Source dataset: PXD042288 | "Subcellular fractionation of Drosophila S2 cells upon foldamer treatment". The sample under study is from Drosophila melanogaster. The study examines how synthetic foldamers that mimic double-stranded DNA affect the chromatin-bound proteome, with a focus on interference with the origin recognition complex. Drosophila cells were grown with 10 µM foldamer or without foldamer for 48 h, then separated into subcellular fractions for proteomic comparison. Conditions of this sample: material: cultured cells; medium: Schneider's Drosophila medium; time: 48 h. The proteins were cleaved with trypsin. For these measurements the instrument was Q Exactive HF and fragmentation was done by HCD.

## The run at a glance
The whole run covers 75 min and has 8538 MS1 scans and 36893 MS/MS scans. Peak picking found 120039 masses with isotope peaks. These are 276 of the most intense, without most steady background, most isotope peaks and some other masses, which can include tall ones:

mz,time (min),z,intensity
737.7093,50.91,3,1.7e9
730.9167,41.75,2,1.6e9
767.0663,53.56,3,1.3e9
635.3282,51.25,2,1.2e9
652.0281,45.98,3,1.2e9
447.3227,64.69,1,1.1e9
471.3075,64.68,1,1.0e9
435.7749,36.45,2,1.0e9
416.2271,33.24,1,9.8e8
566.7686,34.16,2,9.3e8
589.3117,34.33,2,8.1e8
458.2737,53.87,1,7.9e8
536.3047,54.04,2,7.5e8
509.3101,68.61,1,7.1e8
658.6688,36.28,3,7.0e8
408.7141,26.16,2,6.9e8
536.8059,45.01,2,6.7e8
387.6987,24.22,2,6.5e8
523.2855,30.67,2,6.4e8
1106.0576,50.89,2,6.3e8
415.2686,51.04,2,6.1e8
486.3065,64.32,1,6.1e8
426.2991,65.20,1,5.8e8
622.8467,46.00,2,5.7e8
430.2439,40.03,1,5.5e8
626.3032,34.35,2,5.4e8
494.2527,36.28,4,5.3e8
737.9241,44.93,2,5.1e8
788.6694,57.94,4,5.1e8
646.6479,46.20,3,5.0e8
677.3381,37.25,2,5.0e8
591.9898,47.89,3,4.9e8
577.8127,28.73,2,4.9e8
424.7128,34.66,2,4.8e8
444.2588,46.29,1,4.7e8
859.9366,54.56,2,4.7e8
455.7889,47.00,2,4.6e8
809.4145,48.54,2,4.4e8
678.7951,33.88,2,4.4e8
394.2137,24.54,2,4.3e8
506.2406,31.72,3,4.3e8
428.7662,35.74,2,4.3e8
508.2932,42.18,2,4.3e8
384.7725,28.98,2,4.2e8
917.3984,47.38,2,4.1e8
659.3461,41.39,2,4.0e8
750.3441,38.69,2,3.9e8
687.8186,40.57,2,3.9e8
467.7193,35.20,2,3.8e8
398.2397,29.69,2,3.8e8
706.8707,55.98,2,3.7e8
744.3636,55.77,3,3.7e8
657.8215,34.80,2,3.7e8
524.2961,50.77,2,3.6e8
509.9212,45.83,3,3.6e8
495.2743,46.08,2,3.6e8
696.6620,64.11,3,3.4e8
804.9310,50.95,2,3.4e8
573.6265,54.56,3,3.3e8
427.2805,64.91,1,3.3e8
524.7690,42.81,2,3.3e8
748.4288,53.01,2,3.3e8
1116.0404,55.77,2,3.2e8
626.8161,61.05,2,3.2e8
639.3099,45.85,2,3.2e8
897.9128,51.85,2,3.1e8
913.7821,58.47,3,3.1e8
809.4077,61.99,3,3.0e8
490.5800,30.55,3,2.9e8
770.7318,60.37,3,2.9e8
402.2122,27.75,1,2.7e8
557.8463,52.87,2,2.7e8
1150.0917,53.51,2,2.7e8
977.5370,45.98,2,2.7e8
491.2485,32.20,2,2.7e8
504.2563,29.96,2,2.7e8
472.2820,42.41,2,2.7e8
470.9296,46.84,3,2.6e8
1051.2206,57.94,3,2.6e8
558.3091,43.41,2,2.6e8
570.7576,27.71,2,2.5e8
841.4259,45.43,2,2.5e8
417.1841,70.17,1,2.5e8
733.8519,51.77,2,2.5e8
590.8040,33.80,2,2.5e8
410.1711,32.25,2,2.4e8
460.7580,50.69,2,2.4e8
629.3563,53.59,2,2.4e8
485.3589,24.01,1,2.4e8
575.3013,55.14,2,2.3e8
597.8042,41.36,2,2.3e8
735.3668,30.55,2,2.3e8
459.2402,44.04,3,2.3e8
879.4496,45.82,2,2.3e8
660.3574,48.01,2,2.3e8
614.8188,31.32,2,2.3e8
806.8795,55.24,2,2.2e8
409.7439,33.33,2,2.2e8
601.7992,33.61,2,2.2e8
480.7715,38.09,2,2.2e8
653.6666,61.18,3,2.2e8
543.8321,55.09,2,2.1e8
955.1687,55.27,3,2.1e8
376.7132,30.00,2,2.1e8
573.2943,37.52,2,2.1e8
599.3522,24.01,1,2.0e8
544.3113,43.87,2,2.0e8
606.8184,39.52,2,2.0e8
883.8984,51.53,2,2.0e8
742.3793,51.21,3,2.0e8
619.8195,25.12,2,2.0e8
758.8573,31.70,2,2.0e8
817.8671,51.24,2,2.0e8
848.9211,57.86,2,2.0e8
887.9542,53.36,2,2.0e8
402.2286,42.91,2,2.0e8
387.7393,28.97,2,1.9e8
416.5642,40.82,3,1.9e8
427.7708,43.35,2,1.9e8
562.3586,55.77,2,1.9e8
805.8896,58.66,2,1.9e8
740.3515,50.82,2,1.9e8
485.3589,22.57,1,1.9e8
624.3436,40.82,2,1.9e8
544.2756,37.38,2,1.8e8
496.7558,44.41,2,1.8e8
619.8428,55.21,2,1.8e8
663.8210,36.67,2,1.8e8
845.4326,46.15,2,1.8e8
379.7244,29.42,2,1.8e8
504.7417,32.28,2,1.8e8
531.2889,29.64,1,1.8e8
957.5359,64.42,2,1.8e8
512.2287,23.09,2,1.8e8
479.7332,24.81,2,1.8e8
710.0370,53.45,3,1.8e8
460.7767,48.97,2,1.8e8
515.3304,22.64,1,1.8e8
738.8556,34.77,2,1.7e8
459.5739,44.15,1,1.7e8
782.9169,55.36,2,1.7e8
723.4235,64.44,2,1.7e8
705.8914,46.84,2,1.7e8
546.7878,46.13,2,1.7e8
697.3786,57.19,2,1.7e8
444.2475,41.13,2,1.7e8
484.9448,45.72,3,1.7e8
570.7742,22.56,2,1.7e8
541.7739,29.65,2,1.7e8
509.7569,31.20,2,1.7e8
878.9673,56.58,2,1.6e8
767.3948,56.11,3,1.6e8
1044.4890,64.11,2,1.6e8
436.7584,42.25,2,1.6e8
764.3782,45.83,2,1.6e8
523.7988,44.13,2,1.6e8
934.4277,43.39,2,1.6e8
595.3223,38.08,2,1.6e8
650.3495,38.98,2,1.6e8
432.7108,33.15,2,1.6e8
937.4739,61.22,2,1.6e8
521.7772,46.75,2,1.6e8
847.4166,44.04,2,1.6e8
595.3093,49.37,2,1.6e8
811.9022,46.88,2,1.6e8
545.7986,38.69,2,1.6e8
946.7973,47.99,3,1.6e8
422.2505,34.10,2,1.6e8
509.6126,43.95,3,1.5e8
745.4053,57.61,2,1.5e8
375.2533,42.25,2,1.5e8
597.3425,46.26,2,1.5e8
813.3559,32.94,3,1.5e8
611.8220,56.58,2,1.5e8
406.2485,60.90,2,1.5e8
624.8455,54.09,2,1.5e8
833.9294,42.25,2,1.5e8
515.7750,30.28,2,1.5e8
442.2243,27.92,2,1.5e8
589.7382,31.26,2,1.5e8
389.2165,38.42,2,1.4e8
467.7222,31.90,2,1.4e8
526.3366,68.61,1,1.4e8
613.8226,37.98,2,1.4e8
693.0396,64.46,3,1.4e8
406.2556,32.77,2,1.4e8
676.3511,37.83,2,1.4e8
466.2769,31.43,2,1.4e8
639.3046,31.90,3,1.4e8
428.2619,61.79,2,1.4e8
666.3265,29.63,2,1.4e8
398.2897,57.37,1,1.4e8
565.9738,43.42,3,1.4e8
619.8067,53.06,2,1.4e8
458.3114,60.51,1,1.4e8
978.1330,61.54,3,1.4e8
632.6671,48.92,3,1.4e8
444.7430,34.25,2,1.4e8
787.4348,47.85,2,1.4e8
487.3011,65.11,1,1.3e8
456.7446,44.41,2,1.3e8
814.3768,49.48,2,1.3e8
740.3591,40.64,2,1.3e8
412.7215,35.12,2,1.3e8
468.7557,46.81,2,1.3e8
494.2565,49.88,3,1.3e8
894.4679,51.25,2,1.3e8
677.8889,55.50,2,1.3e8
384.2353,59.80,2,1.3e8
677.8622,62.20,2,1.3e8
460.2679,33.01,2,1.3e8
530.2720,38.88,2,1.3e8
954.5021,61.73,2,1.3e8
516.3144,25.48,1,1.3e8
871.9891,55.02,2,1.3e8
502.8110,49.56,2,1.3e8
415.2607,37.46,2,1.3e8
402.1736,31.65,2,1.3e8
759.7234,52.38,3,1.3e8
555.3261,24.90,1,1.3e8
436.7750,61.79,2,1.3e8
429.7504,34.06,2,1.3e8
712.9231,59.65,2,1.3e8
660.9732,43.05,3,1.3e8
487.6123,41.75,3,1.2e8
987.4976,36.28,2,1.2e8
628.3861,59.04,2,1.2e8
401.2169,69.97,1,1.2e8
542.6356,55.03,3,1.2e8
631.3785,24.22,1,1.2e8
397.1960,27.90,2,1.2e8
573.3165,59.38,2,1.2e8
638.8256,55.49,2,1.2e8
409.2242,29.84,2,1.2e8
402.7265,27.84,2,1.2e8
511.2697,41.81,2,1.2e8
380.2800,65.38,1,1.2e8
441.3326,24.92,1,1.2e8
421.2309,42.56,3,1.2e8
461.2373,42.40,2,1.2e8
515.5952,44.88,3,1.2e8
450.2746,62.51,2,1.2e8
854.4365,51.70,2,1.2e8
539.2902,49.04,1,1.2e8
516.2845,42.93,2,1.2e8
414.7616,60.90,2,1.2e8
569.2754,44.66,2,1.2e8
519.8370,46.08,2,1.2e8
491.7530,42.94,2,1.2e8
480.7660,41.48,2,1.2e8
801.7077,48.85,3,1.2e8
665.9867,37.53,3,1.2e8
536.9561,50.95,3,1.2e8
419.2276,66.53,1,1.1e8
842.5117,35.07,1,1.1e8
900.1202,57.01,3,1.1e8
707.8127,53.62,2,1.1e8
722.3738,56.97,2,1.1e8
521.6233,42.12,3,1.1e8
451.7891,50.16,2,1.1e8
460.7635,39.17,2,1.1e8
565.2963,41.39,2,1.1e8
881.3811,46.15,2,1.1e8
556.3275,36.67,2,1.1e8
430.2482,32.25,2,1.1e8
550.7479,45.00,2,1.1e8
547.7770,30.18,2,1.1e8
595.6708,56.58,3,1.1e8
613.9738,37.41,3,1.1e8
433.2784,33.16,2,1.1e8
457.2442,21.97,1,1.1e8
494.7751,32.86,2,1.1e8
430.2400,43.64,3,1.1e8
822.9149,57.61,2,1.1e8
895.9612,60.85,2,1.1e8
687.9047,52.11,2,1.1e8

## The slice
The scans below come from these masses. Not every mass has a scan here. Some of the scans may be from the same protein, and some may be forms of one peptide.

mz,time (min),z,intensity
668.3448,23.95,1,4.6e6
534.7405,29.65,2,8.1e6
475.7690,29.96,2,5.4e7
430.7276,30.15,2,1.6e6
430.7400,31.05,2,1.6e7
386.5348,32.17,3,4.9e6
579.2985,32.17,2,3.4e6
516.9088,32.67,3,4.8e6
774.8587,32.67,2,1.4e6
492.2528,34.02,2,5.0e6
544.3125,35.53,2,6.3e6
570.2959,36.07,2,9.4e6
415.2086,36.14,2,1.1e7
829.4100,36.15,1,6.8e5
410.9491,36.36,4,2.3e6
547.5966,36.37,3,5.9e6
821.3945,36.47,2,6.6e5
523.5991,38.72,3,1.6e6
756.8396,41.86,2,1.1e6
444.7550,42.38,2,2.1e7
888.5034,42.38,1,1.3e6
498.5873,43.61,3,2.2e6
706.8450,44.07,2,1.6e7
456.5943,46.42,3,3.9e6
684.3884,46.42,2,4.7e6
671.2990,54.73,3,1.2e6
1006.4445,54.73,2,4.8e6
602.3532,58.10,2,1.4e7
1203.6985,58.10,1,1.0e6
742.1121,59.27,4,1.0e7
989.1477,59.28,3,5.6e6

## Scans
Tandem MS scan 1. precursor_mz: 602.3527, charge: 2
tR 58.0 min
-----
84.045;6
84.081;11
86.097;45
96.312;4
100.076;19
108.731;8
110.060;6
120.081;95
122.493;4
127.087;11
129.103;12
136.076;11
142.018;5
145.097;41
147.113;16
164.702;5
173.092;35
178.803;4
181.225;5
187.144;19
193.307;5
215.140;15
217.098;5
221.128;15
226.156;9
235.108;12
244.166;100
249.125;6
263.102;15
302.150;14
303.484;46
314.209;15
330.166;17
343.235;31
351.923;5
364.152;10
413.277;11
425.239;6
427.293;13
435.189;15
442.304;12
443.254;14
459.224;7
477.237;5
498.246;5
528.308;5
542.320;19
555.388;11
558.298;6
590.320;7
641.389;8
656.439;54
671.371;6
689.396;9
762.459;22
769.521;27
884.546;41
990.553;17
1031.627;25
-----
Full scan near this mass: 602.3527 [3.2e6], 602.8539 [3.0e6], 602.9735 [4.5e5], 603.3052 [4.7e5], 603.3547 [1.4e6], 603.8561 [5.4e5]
Putative peptide: ATFDITLVVPK
Certainty: 99%
Protein: Puromycin-sensitive aminopeptidase (Psa, Q8IRH1)
Peak identities: y1 +K 147.11, y2 +P 244.17, y3 +V 343.24, y4 +V 442.30, y5 +L 555.39, y6 +T 656.44, y7 +I 769.52, y8 +D 884.55, b2 +AT 173.09, b4 +FD 435.19, y1-H2O 129.10, y2-H2O 226.16, b3-H2O 302.15, a2 145.10, IT-CO internal 187.14, IT internal 215.14, TF-CO internal 221.13, FD-CO internal 235.11, TF internal 249.13, FD internal 263.10, TLV internal 314.21, DIT internal 330.17, TFD internal 364.15, TLVV internal 413.28, ITLV internal 427.29, DITL internal 443.25, TFDI internal 477.24, imm K-NH3 84.08, imm L/I 86.10, imm F 120.08

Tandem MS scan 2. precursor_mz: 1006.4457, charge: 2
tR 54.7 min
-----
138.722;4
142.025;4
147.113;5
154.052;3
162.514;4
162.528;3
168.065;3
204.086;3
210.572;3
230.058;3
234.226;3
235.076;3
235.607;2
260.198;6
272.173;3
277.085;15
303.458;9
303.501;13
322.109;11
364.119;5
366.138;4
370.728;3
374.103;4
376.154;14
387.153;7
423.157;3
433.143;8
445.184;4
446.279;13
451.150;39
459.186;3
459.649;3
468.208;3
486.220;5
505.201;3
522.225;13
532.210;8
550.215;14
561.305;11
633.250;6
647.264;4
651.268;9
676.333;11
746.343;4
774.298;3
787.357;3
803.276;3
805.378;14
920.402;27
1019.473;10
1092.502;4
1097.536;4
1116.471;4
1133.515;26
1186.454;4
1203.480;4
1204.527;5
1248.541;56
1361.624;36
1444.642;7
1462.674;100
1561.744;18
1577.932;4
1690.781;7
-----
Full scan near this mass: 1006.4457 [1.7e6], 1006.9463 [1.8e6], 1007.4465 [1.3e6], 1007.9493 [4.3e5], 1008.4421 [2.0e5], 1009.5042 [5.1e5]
Putative peptide: SSM[Oxidation]EVTLDNVDEDDWIK
Certainty: 99%
Protein: Puromycin-sensitive aminopeptidase (Psa, Q8IRH1)
Peak identities: y1 +K 147.11, y2 +I 260.20, y3 +W 446.28, y4 +D 561.31, y5 +D 676.33, y6 +E 805.38, y7 +D 920.40, y8 +V 1019.47, y9 +N 1133.52, y10 +D 1248.54, y11 +L 1361.62, y12 +T 1462.67, y13 +V 1561.74, y14 +E 1690.78, b3 +SSM[Oxidation] 322.11, b4 +E 451.15, b5 +V 550.22, b6 +T 651.27, y6-H2O 787.36, b4-CH4SO 387.15, b4-H2O 433.14, b5-CH4SO 486.22, b5-H2O 532.21, b7-H2O 746.34, a4 423.16, a5 522.23, SM[Oxidation] internal 235.08, M[Oxidation]E internal 277.09, SM[Oxidation]E internal 364.12, M[Oxidation]EV internal 376.15

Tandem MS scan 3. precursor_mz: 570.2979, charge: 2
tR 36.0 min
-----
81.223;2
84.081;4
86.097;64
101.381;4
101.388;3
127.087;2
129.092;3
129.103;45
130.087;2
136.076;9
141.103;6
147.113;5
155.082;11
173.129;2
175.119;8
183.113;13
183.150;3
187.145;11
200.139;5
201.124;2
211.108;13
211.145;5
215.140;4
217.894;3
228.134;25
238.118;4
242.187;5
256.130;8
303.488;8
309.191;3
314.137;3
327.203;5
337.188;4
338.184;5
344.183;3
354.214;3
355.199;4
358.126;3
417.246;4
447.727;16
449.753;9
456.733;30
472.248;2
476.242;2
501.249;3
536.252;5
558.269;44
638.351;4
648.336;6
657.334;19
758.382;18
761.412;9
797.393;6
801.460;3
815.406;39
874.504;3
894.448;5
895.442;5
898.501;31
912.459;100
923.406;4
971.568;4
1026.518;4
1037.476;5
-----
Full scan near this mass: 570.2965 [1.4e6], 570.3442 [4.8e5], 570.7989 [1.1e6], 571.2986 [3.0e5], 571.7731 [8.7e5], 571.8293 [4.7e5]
Putative peptide: INPGTVGYYR
Certainty: 99%
Protein: Puromycin-sensitive aminopeptidase (Psa, Q8IRH1)
Peak identities: y1 +R 175.12, y2 +Y 338.18, y3 +Y 501.25, y4 +G 558.27, y5 +V 657.33, y6 +T 758.38, y7 +G 815.41, y8 +P 912.46, y8²⁺ 456.73, b2 +IN 228.13, y7-H2O 797.39, y8-H2O 894.45, y8-NH3 895.44, y8-H2O²⁺ 447.73, b2-NH3 211.11, a2 200.14, PG-CO internal 127.09, PG internal 155.08, TV-CO internal 173.13, TV-H2O internal 183.11, TV internal 201.12, PGT-H2O internal 238.12, PGT internal 256.13, PGTV internal 355.20, imm L/I 86.10, imm Y 136.08

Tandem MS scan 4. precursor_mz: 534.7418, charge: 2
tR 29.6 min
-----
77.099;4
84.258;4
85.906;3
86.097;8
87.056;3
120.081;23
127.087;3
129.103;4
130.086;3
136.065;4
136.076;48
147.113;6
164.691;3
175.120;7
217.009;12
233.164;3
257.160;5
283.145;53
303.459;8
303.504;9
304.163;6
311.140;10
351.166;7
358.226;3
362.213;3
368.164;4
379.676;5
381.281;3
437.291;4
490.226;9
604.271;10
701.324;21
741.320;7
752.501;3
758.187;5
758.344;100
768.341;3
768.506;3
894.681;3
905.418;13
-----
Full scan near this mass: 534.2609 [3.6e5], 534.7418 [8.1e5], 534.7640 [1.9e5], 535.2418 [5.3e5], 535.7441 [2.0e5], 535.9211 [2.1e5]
Putative peptide: YFGPNGEER
Certainty: 99%
Protein: Puromycin-sensitive aminopeptidase (Psa, Q8IRH1)
Peak identities: y1 +R 175.12, y2 +E 304.16, y4 +GE 490.23, y5 +N 604.27, y6 +P 701.32, y6²⁺ 351.17, y7 +G 758.34, y7²⁺ 379.68, y8 +F 905.42, b2 +YF 311.14, b3 +G 368.16, y7-NH3 741.32, a2 283.15, imm N 87.06, imm F 120.08, imm Y 136.08

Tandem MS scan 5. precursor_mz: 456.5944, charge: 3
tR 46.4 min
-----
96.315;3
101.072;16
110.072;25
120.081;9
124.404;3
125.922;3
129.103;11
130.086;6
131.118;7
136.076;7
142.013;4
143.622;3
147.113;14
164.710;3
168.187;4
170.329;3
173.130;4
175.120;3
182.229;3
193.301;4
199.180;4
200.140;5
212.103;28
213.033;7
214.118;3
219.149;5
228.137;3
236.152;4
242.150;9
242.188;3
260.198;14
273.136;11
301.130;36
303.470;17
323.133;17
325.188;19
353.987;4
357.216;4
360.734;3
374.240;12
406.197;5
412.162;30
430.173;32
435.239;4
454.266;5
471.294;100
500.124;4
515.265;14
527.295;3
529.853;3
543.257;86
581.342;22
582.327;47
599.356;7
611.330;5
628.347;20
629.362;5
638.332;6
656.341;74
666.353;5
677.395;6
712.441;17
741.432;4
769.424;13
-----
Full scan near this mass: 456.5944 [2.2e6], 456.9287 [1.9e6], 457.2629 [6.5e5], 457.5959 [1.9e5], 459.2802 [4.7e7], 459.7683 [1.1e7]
Putative peptide: HYELLLQPNLK
Certainty: 99%
Protein: Puromycin-sensitive aminopeptidase (Psa, Q8IRH1)
Peak identities: y1 +K 147.11, y2 +L 260.20, y3 +N 374.24, y4 +P 471.29, y4²⁺ 236.15, y5 +Q 599.36, y6 +L 712.44, b2 +HY 301.13, b3 +E 430.17, b4 +L 543.26, b5 +L 656.34, b6 +L 769.42, b10²⁺ 611.33, y1-H2O 129.10, y1-NH3 130.09, y2-H2O 242.19, y3-NH3 357.22, y4-NH3 454.27, y5-NH3 582.33, b3-H2O 412.16, b5-H2O 638.33, a2 273.14, a4 515.27, a5 628.35, a6 741.43, NL-CO internal 200.14, PN internal 212.10, NL internal 228.14, LQ internal 242.15, PNL internal 325.19, YEL internal 406.20, imm Q 101.07, imm H 110.07, imm Y 136.08

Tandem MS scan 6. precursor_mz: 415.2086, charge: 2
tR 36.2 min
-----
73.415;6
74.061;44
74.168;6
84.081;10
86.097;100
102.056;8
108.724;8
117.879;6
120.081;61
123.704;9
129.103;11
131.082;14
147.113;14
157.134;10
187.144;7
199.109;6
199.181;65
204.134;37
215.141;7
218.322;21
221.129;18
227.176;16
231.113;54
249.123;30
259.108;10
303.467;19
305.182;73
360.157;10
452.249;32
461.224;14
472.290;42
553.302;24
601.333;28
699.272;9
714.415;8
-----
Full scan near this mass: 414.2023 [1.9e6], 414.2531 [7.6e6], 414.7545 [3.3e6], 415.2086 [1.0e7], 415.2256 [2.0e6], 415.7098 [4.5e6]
Putative peptide: EFTFTGK
Certainty: 99%
Protein: Puromycin-sensitive aminopeptidase (Psa, Q8IRH1)
Peak identities: y1 +K 147.11, y2 +G 204.13, y3 +T 305.18, y4 +F 452.25, y5 +T 553.30, y1-H2O 129.10, b2-H2O 259.11, b3-H2O 360.16, a1 102.06, a2 249.12, imm T 74.06, imm K-NH3 84.08, imm F 120.08

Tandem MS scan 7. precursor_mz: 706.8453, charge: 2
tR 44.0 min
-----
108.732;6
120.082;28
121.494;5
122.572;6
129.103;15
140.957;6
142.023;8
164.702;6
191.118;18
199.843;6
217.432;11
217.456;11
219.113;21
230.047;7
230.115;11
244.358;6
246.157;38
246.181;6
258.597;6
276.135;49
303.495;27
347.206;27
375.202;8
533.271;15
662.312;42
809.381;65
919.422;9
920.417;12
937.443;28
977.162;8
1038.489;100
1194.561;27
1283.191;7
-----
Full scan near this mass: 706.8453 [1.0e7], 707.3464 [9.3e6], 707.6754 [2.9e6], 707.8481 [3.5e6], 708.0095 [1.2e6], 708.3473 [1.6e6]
Putative peptide: FAGVTQFEATDAR
Certainty: 99%
Protein: Puromycin-sensitive aminopeptidase (Psa, Q8IRH1)
Peak identities: y2 +AR 246.16, y5 +ATD 533.27, y6 +E 662.31, y7 +F 809.38, y8 +Q 937.44, y9 +T 1038.49, b2 +FA 219.11, b3 +G 276.14, b4 +V 375.20, y8-H2O 919.42, y8-NH3 920.42, a2 191.12, a4 347.21, TQ internal 230.12, imm F 120.08

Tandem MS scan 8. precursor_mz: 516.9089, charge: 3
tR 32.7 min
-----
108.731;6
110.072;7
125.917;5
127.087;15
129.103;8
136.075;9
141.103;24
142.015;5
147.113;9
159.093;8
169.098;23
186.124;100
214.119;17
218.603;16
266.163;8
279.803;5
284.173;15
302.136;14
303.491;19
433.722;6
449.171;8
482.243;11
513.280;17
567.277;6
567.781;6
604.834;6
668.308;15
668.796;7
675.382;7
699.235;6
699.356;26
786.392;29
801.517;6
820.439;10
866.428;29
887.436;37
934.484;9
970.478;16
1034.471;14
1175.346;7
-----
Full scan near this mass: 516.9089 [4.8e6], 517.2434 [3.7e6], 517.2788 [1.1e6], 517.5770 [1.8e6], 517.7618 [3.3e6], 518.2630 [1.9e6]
Putative peptide: NVSDVM[Oxidation]TSWTQHK
Certainty: 99%
Protein: Puromycin-sensitive aminopeptidase (Psa, Q8IRH1)
Peak identities: y1 +K 147.11, y2 +H 284.17, y4 +TQ 513.28, y5 +W 699.36, y6 +S 786.39, y7 +T 887.44, y8 +M[Oxidation] 1034.47, y9²⁺ +V 567.28, y11²⁺ +SD 668.31, b2 +NV 214.12, y1-H2O 129.10, y2-H2O 266.16, y8-CH4SO 970.48, a2 186.12, VSD internal 302.14, SDVM[Oxidation] internal 449.17, imm H 110.07, imm W 159.09, y9²⁺ isotope 567.78

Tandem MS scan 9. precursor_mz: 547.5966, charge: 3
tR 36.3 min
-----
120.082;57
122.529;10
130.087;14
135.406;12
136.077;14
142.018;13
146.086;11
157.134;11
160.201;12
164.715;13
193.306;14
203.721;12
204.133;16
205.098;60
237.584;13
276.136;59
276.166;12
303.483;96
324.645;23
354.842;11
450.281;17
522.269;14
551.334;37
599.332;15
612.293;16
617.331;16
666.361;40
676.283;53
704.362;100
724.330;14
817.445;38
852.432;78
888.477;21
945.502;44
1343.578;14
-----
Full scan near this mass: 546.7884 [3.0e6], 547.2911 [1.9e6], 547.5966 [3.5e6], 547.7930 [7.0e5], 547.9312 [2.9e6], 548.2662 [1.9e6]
Putative peptide: M[Oxidation]LHDYIGEDTFRK
Certainty: 90%
Protein: Puromycin-sensitive aminopeptidase (Psa, Q8IRH1)
Peak identities: y3 +FRK 450.28, y4 +T 551.33, y4²⁺ 276.17, y5 +D 666.36, y7 +GE 852.43, b5 676.28, y1-NH3 130.09, imm F 120.08, imm Y 136.08

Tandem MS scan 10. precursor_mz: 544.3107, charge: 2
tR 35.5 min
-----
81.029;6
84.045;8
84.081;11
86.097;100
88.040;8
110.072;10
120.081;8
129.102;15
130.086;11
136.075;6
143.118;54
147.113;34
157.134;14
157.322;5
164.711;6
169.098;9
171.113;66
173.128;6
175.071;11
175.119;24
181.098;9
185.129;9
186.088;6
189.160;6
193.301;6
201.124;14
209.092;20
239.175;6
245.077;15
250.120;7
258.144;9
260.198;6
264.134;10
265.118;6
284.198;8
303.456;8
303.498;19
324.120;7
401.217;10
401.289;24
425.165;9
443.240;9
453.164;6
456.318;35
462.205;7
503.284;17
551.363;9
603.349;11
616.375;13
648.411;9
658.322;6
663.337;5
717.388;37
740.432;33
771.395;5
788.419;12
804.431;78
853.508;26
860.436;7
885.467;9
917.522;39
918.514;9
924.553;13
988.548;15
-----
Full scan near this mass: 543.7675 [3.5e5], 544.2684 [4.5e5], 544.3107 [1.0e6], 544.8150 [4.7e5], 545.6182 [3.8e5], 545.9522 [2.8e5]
Putative peptide: VALSNM[Oxidation]PVIK
Certainty: 99%
Protein: Puromycin-sensitive aminopeptidase (Psa, Q8IRH1)
Peak identities: y1 +K 147.11, y2 +I 260.20, y4 +PV 456.32, y5 +M[Oxidation] 603.35, y7 +SN 804.43, y8 +L 917.52, y9 +A 988.55, b2 +VA 171.11, b3 +L 284.20, y1-H2O 129.10, y1-NH3 130.09, y7-CH4SO 740.43, y9-CH4SO 924.55, a2 143.12, AL-CO internal 157.13, LS-CO internal 173.13, AL internal 185.13, LS internal 201.12, LSNM[Oxidation] internal 462.21, imm K-NH3 84.08, imm L/I 86.10

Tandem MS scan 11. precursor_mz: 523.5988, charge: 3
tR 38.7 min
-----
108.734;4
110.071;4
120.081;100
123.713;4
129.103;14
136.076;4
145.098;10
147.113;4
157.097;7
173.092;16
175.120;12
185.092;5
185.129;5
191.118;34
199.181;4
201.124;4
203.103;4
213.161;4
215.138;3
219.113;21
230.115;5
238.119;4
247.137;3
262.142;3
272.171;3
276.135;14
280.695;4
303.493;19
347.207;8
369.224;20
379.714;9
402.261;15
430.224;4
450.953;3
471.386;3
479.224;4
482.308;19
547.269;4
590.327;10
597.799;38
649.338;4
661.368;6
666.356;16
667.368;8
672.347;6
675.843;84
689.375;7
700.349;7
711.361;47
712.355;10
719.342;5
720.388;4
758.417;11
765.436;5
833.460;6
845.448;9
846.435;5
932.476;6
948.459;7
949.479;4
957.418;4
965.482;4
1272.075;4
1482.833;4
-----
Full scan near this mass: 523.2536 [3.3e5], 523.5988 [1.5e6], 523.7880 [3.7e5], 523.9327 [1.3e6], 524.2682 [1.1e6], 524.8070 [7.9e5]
Relative to scan 7, the neutral mass is about 156.10 Da heavier. Shared peaks include scan 7's b2 and b3. Shifted by that mass: scan 7's y2 to 402.26 (y3 here), y5 to 689.38 (y6 here), y7 to 965.48 (y8 here).
Putative peptide: FAGVTQFEATDARR
Certainty: 99%
Protein: Puromycin-sensitive aminopeptidase (Psa, Q8IRH1)
Peak identities: y1 +R 175.12, y3 +AR 402.26, y6 +ATD 689.38, y8 +FE 965.48, y9²⁺ +Q 547.27, y10²⁺ +T 597.80, y12²⁺ +GV 675.84, y13²⁺ +A 711.36, b2 +FA 219.11, b3 +G 276.14, y6-NH3 672.35, y8-NH3 948.46, a2 191.12, GV-CO internal 129.10, AT-CO internal 145.10, GV internal 157.10, AT internal 173.09, VT internal 201.12, TQ internal 230.12, imm F 120.08

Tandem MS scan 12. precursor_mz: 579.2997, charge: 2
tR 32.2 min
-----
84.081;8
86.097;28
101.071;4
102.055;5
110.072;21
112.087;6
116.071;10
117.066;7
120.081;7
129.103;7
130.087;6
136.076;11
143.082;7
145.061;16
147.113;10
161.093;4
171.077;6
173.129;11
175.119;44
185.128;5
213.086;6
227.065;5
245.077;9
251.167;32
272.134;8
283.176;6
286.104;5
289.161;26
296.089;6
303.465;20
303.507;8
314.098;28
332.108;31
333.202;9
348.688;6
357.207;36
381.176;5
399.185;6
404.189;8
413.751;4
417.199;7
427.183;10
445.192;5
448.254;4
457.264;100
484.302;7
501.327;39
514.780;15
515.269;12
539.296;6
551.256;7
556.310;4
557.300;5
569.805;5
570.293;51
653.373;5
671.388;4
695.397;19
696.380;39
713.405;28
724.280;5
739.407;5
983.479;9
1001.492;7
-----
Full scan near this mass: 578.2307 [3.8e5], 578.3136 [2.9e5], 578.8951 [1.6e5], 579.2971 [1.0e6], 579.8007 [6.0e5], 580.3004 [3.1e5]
Putative peptide: EDSLPDGLRR
Certainty: 99%
Protein: Puromycin-sensitive aminopeptidase (Psa, Q8IRH1)
Peak identities: y1 +R 175.12, y4 +GLR 501.33, y6 +PD 713.41, y6²⁺ 357.21, y7²⁺ +L 413.75, y8²⁺ +S 457.26, y9²⁺ +D 514.78, b2 +ED 245.08, b3 +S 332.11, b4 +L 445.19, b9 983.48, y4-NH3 484.30, y6-H2O 695.40, y6-NH3 696.38, b2-H2O 227.07, b3-H2O 314.10, b4-H2O 427.18, a1 102.06, a4 417.20, precursor-H2O²⁺ 570.29, PD internal 213.09, PDGLR internal 539.30, imm L/I 86.10, imm R-NH3 112.09

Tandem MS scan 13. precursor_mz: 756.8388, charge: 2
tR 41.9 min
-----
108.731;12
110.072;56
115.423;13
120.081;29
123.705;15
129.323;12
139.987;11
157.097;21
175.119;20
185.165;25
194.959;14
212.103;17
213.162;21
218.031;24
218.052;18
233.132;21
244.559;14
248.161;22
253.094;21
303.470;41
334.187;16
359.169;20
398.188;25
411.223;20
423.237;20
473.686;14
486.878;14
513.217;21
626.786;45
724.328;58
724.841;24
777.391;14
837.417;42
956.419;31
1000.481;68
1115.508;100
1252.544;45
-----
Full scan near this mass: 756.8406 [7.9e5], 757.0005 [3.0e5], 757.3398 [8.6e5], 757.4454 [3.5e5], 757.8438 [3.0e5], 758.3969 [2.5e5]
Putative peptide: M[Oxidation]LHDYIGEDTFR
Certainty: 90%
Protein: Puromycin-sensitive aminopeptidase (Psa, Q8IRH1)
Peak identities: y1 +R 175.12, y3 +TF 423.24, y6 +GED 724.33, y7 +I 837.42, y8 +Y 1000.48, y9 +D 1115.51, y10 +H 1252.54, y10²⁺ 626.79, b3 +M[Oxidation]LH 398.19, b4 +D 513.22, b3-CH4SO 334.19, a2 233.13, HD internal 253.09, imm H 110.07, imm F 120.08

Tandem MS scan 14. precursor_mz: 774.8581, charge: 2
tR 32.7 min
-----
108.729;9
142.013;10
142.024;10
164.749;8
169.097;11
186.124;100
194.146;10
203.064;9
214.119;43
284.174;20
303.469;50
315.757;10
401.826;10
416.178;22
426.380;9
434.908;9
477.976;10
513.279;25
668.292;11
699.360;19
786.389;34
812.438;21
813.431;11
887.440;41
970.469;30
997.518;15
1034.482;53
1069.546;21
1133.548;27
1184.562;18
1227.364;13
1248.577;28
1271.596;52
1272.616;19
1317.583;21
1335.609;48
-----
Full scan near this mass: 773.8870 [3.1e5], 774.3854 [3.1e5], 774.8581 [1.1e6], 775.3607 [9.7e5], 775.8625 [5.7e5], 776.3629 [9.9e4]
Same neutral mass as scan 8, in a different charge state and at about the same time. The peaks in common include that scan's b2, y2, y4, y5, y6, y7, y8 and y11²⁺.
Putative peptide: NVSDVM[Oxidation]TSWTQHK
Certainty: 99%
Protein: Puromycin-sensitive aminopeptidase (Psa, Q8IRH1)
Peak identities: y2 +HK 284.17, y4 +TQ 513.28, y5 +W 699.36, y6 +S 786.39, y7 +T 887.44, y8 +M[Oxidation] 1034.48, y9 +V 1133.55, y10 +D 1248.58, y11 +S 1335.61, y11²⁺ 668.29, b2 +NV 214.12, b4 +SD 416.18, y9-CH4SO 1069.55, y11-H2O 1317.58, a2 186.12

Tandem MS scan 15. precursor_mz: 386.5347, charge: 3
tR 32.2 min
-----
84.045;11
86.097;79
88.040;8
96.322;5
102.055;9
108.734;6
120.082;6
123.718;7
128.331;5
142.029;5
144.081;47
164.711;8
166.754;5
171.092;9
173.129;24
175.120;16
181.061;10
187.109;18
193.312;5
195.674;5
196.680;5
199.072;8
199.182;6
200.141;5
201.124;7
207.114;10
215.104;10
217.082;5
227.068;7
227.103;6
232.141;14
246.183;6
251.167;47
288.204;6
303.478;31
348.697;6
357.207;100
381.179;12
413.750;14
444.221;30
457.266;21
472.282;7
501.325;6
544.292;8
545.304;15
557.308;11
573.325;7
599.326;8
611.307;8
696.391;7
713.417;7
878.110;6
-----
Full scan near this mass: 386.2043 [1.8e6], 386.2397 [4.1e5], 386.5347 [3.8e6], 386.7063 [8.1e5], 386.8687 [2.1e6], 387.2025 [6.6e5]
The same neutral mass as scan 12, in a different charge state and at about the same time. Shared peaks include that scan's y1, y4, y6, y6²⁺, y7²⁺ and y8²⁺.
Putative peptide: EDSLPDGLRR
Certainty: 99%
Protein: Puromycin-sensitive aminopeptidase (Psa, Q8IRH1)
Peak identities: y1 +R 175.12, y4 +GLR 501.33, y4²⁺ 251.17, y6 +PD 713.42, y6²⁺ 357.21, y7²⁺ +L 413.75, y8²⁺ +S 457.27, y5-NH3 599.33, y6-NH3 696.39, y6-NH3²⁺ 348.70, b2-H2O 227.07, a1 102.06, a2 217.08, SL-CO internal 173.13, SL internal 201.12, imm E-H2O 84.05, imm L/I 86.10, imm D 88.04

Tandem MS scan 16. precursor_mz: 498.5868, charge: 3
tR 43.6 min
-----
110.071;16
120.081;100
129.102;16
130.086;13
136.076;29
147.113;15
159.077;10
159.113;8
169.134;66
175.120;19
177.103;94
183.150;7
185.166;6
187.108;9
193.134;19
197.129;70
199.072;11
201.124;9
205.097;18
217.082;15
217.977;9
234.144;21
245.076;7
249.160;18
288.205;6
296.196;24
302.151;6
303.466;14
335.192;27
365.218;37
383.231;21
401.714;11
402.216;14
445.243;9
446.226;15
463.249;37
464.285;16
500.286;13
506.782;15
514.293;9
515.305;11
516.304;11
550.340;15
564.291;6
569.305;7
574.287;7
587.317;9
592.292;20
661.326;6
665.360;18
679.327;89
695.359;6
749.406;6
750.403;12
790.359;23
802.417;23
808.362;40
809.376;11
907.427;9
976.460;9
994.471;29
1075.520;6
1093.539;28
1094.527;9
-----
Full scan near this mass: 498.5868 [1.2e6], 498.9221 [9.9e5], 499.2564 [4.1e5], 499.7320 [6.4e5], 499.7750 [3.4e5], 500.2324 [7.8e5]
Putative peptide: GFPVVSVESEQTSK
Certainty: 99%
Protein: Puromycin-sensitive aminopeptidase (Psa, Q8IRH1)
Peak identities: y1 +K 147.11, y2 +S 234.14, y3 +T 335.19, y4 +Q 463.25, y5 +E 592.29, y6 +S 679.33, y7 +E 808.36, y8 +V 907.43, y9 +S 994.47, y10 +V 1093.54, b2 +GF 205.10, b3 +P 302.15, b5 +VV 500.29, b6 +S 587.32, y1-H2O 129.10, y1-NH3 130.09, y4-H2O 445.24, y4-NH3 446.23, y5-H2O 574.29, y7-H2O 790.36, y9-H2O 976.46, y10-H2O 1075.52, b6-H2O 569.31, a2 177.10, VS-CO internal 159.11, PV-CO internal 169.13, VS internal 187.11, PV internal 197.13, ES-H2O internal 199.07, ES internal 217.08, PVV internal 296.20, imm F 120.08

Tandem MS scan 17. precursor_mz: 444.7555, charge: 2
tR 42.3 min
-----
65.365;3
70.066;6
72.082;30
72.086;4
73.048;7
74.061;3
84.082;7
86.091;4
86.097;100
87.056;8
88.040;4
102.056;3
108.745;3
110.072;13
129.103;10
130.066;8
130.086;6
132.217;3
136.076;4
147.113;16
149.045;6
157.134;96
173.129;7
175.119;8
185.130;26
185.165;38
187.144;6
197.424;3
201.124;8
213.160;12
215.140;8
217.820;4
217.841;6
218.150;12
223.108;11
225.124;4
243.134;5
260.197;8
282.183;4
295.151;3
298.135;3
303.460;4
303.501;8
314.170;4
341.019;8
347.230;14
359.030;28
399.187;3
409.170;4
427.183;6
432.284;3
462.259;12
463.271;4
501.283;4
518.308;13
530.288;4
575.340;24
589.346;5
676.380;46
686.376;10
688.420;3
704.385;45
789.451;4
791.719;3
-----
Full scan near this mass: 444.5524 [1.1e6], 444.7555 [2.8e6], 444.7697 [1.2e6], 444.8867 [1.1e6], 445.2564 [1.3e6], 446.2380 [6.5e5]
Putative peptide: ALELDSLK
Certainty: 99%
Protein: Puromycin-sensitive aminopeptidase (Psa, Q8IRH1)
Peak identities: y1 +K 147.11, y2 +L 260.20, y3 +S 347.23, y4 +D 462.26, y5 +L 575.34, y6 +E 704.39, b2 +AL 185.13, b3 +E 314.17, y1-H2O 129.10, y1-NH3 130.09, y6-H2O 686.38, a2 157.13, SL-CO internal 173.13, SL internal 201.12, LE-CO internal 215.14, LE-H2O internal 225.12, LE internal 243.13, imm K-NH3 84.08, imm L/I 86.10, imm D 88.04, imm E 102.06

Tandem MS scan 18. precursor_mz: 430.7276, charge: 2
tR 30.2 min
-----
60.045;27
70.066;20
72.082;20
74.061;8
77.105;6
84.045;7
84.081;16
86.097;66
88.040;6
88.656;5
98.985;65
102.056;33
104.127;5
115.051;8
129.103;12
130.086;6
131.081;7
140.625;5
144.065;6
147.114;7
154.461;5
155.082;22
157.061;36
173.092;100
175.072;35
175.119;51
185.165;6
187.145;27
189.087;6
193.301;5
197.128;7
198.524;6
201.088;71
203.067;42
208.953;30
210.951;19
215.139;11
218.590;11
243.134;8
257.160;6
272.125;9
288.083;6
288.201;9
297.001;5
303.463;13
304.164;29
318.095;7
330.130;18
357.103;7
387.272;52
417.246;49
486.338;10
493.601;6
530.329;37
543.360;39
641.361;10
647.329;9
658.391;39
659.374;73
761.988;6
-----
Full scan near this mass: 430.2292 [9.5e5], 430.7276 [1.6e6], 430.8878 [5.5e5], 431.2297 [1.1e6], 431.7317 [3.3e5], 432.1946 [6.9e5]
Putative peptide: SDDGVLVR
Certainty: 99%
Protein: Puromycin-sensitive aminopeptidase (Psa, Q8IRH1)
Peak identities: y1 +R 175.12, y3 +LV 387.27, y4 +V 486.34, y5 +G 543.36, y6 +D 658.39, b2 +SD 203.07, b3 +D 318.10, y2-NH3 257.16, y6-NH3 641.36, b4-H2O 357.10, a1 60.05, a2 175.07, DGV internal 272.13, DDG internal 288.08, imm V 72.08, imm L/I 86.10, imm D 88.04

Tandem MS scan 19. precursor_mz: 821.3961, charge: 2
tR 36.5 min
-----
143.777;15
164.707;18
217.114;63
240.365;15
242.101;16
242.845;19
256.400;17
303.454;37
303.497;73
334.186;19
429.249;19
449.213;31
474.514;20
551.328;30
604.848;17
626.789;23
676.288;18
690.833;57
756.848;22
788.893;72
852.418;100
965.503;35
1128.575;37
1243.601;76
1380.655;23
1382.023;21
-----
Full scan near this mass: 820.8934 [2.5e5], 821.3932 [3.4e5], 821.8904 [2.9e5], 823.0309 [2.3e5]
Putative peptide: M[Oxidation]LHDYIGEDTFRK selected as M+1
Certainty: 99%
Protein: Puromycin-sensitive aminopeptidase (Psa, Q8IRH1)
Peak identities: y4 551.33, y7 +GED 852.42, y8 +I 965.50, y9 +Y 1128.58, y10 +D 1243.60, y11 +H 1380.66, y11²⁺ 690.83, b5 676.29, b3-CH4SO 334.19, b4-CH4SO 449.21, precursor-CH4SO²⁺ 788.89

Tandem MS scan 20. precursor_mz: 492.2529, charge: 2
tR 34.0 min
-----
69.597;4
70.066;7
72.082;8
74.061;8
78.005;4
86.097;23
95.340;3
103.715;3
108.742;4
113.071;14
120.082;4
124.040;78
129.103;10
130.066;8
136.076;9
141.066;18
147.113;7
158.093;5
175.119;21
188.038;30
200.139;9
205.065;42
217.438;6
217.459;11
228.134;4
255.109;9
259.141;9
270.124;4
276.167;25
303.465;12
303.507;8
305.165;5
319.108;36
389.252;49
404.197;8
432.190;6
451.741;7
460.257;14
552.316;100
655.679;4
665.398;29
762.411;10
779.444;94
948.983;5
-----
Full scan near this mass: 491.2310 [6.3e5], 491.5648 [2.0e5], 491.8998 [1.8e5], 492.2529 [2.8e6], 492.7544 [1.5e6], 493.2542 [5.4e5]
Putative peptide: GM[Oxidation]NLYLTR
Certainty: 99%
Protein: Puromycin-sensitive aminopeptidase (Psa, Q8IRH1)
Peak identities: y1 +R 175.12, y2 +T 276.17, y3 +L 389.25, y4 +Y 552.32, y5 +L 665.40, y6 +N 779.44, b2 +GM[Oxidation] 205.07, b3 +N 319.11, b4 +L 432.19, y1-NH3 158.09, y2-NH3 259.14, y6-NH3 762.41, b2-CH4SO 141.07, b3-CH4SO 255.11, a4 404.20, precursor-CH4SO²⁺ 460.26, NL-CO internal 200.14, NL internal 228.13, imm T 74.06, imm L/I 86.10, imm Y 136.08

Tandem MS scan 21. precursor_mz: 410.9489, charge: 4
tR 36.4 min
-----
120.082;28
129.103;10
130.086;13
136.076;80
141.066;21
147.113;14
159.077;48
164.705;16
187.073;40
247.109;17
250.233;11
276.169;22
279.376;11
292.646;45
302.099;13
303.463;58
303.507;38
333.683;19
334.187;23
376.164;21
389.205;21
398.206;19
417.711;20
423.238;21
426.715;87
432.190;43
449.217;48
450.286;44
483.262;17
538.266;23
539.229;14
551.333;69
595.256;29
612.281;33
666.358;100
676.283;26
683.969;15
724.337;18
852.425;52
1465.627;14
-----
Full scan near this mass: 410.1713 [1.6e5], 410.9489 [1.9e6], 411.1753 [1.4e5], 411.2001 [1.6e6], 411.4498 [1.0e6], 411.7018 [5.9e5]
The same neutral mass as scan 9, in a different charge state and at about the same time. The peaks in common include scan 9's b5, y3, y4, y4²⁺, y5 and y7.
Putative peptide: M[Oxidation]LHDYIGEDTFRK
Certainty: 99%
Protein: Puromycin-sensitive aminopeptidase (Psa, Q8IRH1)
Peak identities: y1 +K 147.11, y3 +FR 450.29, y4 +T 551.33, y4²⁺ 276.17, y5 +D 666.36, y5²⁺ 333.68, y6²⁺ +E 398.21, y7 +G 852.43, y7²⁺ 426.72, y8²⁺ +I 483.26, b5 676.28, y1-H2O 129.10, y1-NH3 130.09, y6-H2O²⁺ 389.21, y7-H2O²⁺ 417.71, b3-CH4SO 334.19, b4-CH4SO 449.22, b5-CH4SO 612.28, GE-CO internal 159.08, GE internal 187.07, GED internal 302.10, imm F 120.08, imm Y 136.08

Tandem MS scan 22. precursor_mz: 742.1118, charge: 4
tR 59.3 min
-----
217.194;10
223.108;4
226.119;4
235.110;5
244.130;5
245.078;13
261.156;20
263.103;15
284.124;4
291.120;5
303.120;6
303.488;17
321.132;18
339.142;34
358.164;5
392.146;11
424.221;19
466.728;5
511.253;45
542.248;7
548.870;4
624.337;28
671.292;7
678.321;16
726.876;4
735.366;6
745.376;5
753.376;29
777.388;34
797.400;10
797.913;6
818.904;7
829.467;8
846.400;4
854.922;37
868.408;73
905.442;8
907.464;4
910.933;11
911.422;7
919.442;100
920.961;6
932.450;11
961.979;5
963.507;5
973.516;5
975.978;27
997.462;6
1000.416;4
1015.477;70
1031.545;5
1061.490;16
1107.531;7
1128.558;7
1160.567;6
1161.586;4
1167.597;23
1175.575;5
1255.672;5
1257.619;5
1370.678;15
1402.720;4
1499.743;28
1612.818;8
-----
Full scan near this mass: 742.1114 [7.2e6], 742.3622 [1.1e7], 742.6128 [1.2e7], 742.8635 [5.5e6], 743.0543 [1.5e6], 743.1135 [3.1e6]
Putative peptide: NSHPIEVPVGHPSEIDEIFDEISYNK
Certainty: 99%
Protein: Puromycin-sensitive aminopeptidase (Psa, Q8IRH1)
Peak identities: y2 +NK 261.16, y3 +Y 424.22, y4 +S 511.25, y5 +I 624.34, y6 +E 753.38, y7 +D 868.41, y8 +F 1015.48, y9 +I 1128.56, y10 +E 1257.62, b3 +NSH 339.14, b6 +PIE 678.32, b7 +V 777.39, b9 +PV 973.52, b11 +GH 1167.60, b15²⁺ 797.40, b16²⁺ +D 854.92, b17²⁺ +E 919.44, b18²⁺ +I 975.98, y2-NH3 244.13, y6-H2O 735.37, y8-H2O 997.46, b3-H2O 321.13, b16-NH3²⁺ 846.40, b17-NH3²⁺ 910.93, FD-CO internal 235.11, DE internal 245.08, FD internal 263.10, EID internal 358.16, FDE internal 392.15, PSEID internal 542.25, PSEIDE internal 671.29

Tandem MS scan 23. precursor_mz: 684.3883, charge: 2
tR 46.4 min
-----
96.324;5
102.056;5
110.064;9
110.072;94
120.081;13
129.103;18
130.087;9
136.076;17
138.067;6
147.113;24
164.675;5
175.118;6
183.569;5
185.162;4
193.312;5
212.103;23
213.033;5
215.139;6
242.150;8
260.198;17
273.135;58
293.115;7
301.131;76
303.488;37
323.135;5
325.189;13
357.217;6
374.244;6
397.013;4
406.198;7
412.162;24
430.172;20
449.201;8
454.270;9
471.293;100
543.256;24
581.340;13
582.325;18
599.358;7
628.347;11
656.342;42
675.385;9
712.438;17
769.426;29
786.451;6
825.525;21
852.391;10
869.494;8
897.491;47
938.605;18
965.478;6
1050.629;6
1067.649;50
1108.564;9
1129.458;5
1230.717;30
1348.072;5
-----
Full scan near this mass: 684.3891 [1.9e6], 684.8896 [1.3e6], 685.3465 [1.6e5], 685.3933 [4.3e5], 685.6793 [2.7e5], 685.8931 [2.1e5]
Same neutral mass as scan 5, at another charge and at about the same time. The peaks in common include that scan's b5, b6, y1, y2, y3, y4, y5 and y6.
Putative peptide: HYELLLQPNLK
Certainty: 99%
Protein: Puromycin-sensitive aminopeptidase (Psa, Q8IRH1)
Peak identities: y1 +K 147.11, y2 +L 260.20, y3 +N 374.24, y4 +P 471.29, y5 +Q 599.36, y6 +L 712.44, y7 +L 825.53, y8 +L 938.61, y9 +E 1067.65, y10 +Y 1230.72, b2 +HY 301.13, b3 +E 430.17, b4 +L 543.26, b5 +L 656.34, b6 +L 769.43, b7 +Q 897.49, y1-H2O 129.10, y1-NH3 130.09, y3-NH3 357.22, y4-NH3 454.27, y5-NH3 582.33, y9-NH3 1050.63, b3-H2O 412.16, a2 273.14, a5 628.35, a7 869.49, precursor-H2O²⁺ 675.39, PN internal 212.10, LQ internal 242.15, YE internal 293.12, PNL internal 325.19, YEL internal 406.20, imm E 102.06, imm H 110.07, imm Y 136.08

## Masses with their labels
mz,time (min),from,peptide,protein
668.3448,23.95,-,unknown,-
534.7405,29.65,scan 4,YFGPNGEER,Psa
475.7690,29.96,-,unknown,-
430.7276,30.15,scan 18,SDDGVLVR,Psa
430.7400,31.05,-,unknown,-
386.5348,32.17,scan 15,EDSLPDGLRR,Psa
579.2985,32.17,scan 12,EDSLPDGLRR,Psa
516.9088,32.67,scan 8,NVSDVM[Oxidation]TSWTQHK,Psa
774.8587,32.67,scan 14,NVSDVM[Oxidation]TSWTQHK,Psa
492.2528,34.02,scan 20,GM[Oxidation]NLYLTR,Psa
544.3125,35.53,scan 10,VALSNM[Oxidation]PVIK,Psa
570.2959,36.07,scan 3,INPGTVGYYR,Psa
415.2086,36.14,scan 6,EFTFTGK,Psa
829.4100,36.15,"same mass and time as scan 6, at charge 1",EFTFTGK,Psa
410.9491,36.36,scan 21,M[Oxidation]LHDYIGEDTFRK,Psa
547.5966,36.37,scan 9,M[Oxidation]LHDYIGEDTFRK,Psa
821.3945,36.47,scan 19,M[Oxidation]LHDYIGEDTFRK selected as M+1,Psa
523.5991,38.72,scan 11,FAGVTQFEATDARR,Psa
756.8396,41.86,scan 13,M[Oxidation]LHDYIGEDTFR,Psa
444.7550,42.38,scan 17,ALELDSLK,Psa
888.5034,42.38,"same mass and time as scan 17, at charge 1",ALELDSLK,Psa
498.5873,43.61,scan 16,GFPVVSVESEQTSK,Psa
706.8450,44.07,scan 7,FAGVTQFEATDAR,Psa
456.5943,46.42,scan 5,HYELLLQPNLK,Psa
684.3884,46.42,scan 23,HYELLLQPNLK,Psa
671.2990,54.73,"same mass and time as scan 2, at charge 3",SSM[Oxidation]EVTLDNVDEDDWIK,Psa
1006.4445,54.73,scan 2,SSM[Oxidation]EVTLDNVDEDDWIK,Psa
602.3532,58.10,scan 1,ATFDITLVVPK,Psa
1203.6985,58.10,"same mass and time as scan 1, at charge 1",ATFDITLVVPK,Psa
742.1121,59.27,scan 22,NSHPIEVPVGHPSEIDEIFDEISYNK,Psa
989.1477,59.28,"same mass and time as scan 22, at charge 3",NSHPIEVPVGHPSEIDEIFDEISYNK,Psa

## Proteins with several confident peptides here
- Scans 1, 2, 3, 4, 5, 6, 7, 8, 9, 10, 11, 12, 13, 14, 15, 16, 17, 18, 19, 20, 21, 22 and 23: 18 peptides of Puromycin-sensitive aminopeptidase (Psa, Q8IRH1). These scans cover residues 227-244, 329-351, 363-373, 376-395, 423-430, 570-603, 610-630, 652-678 and 727-753 of its 1075 residues.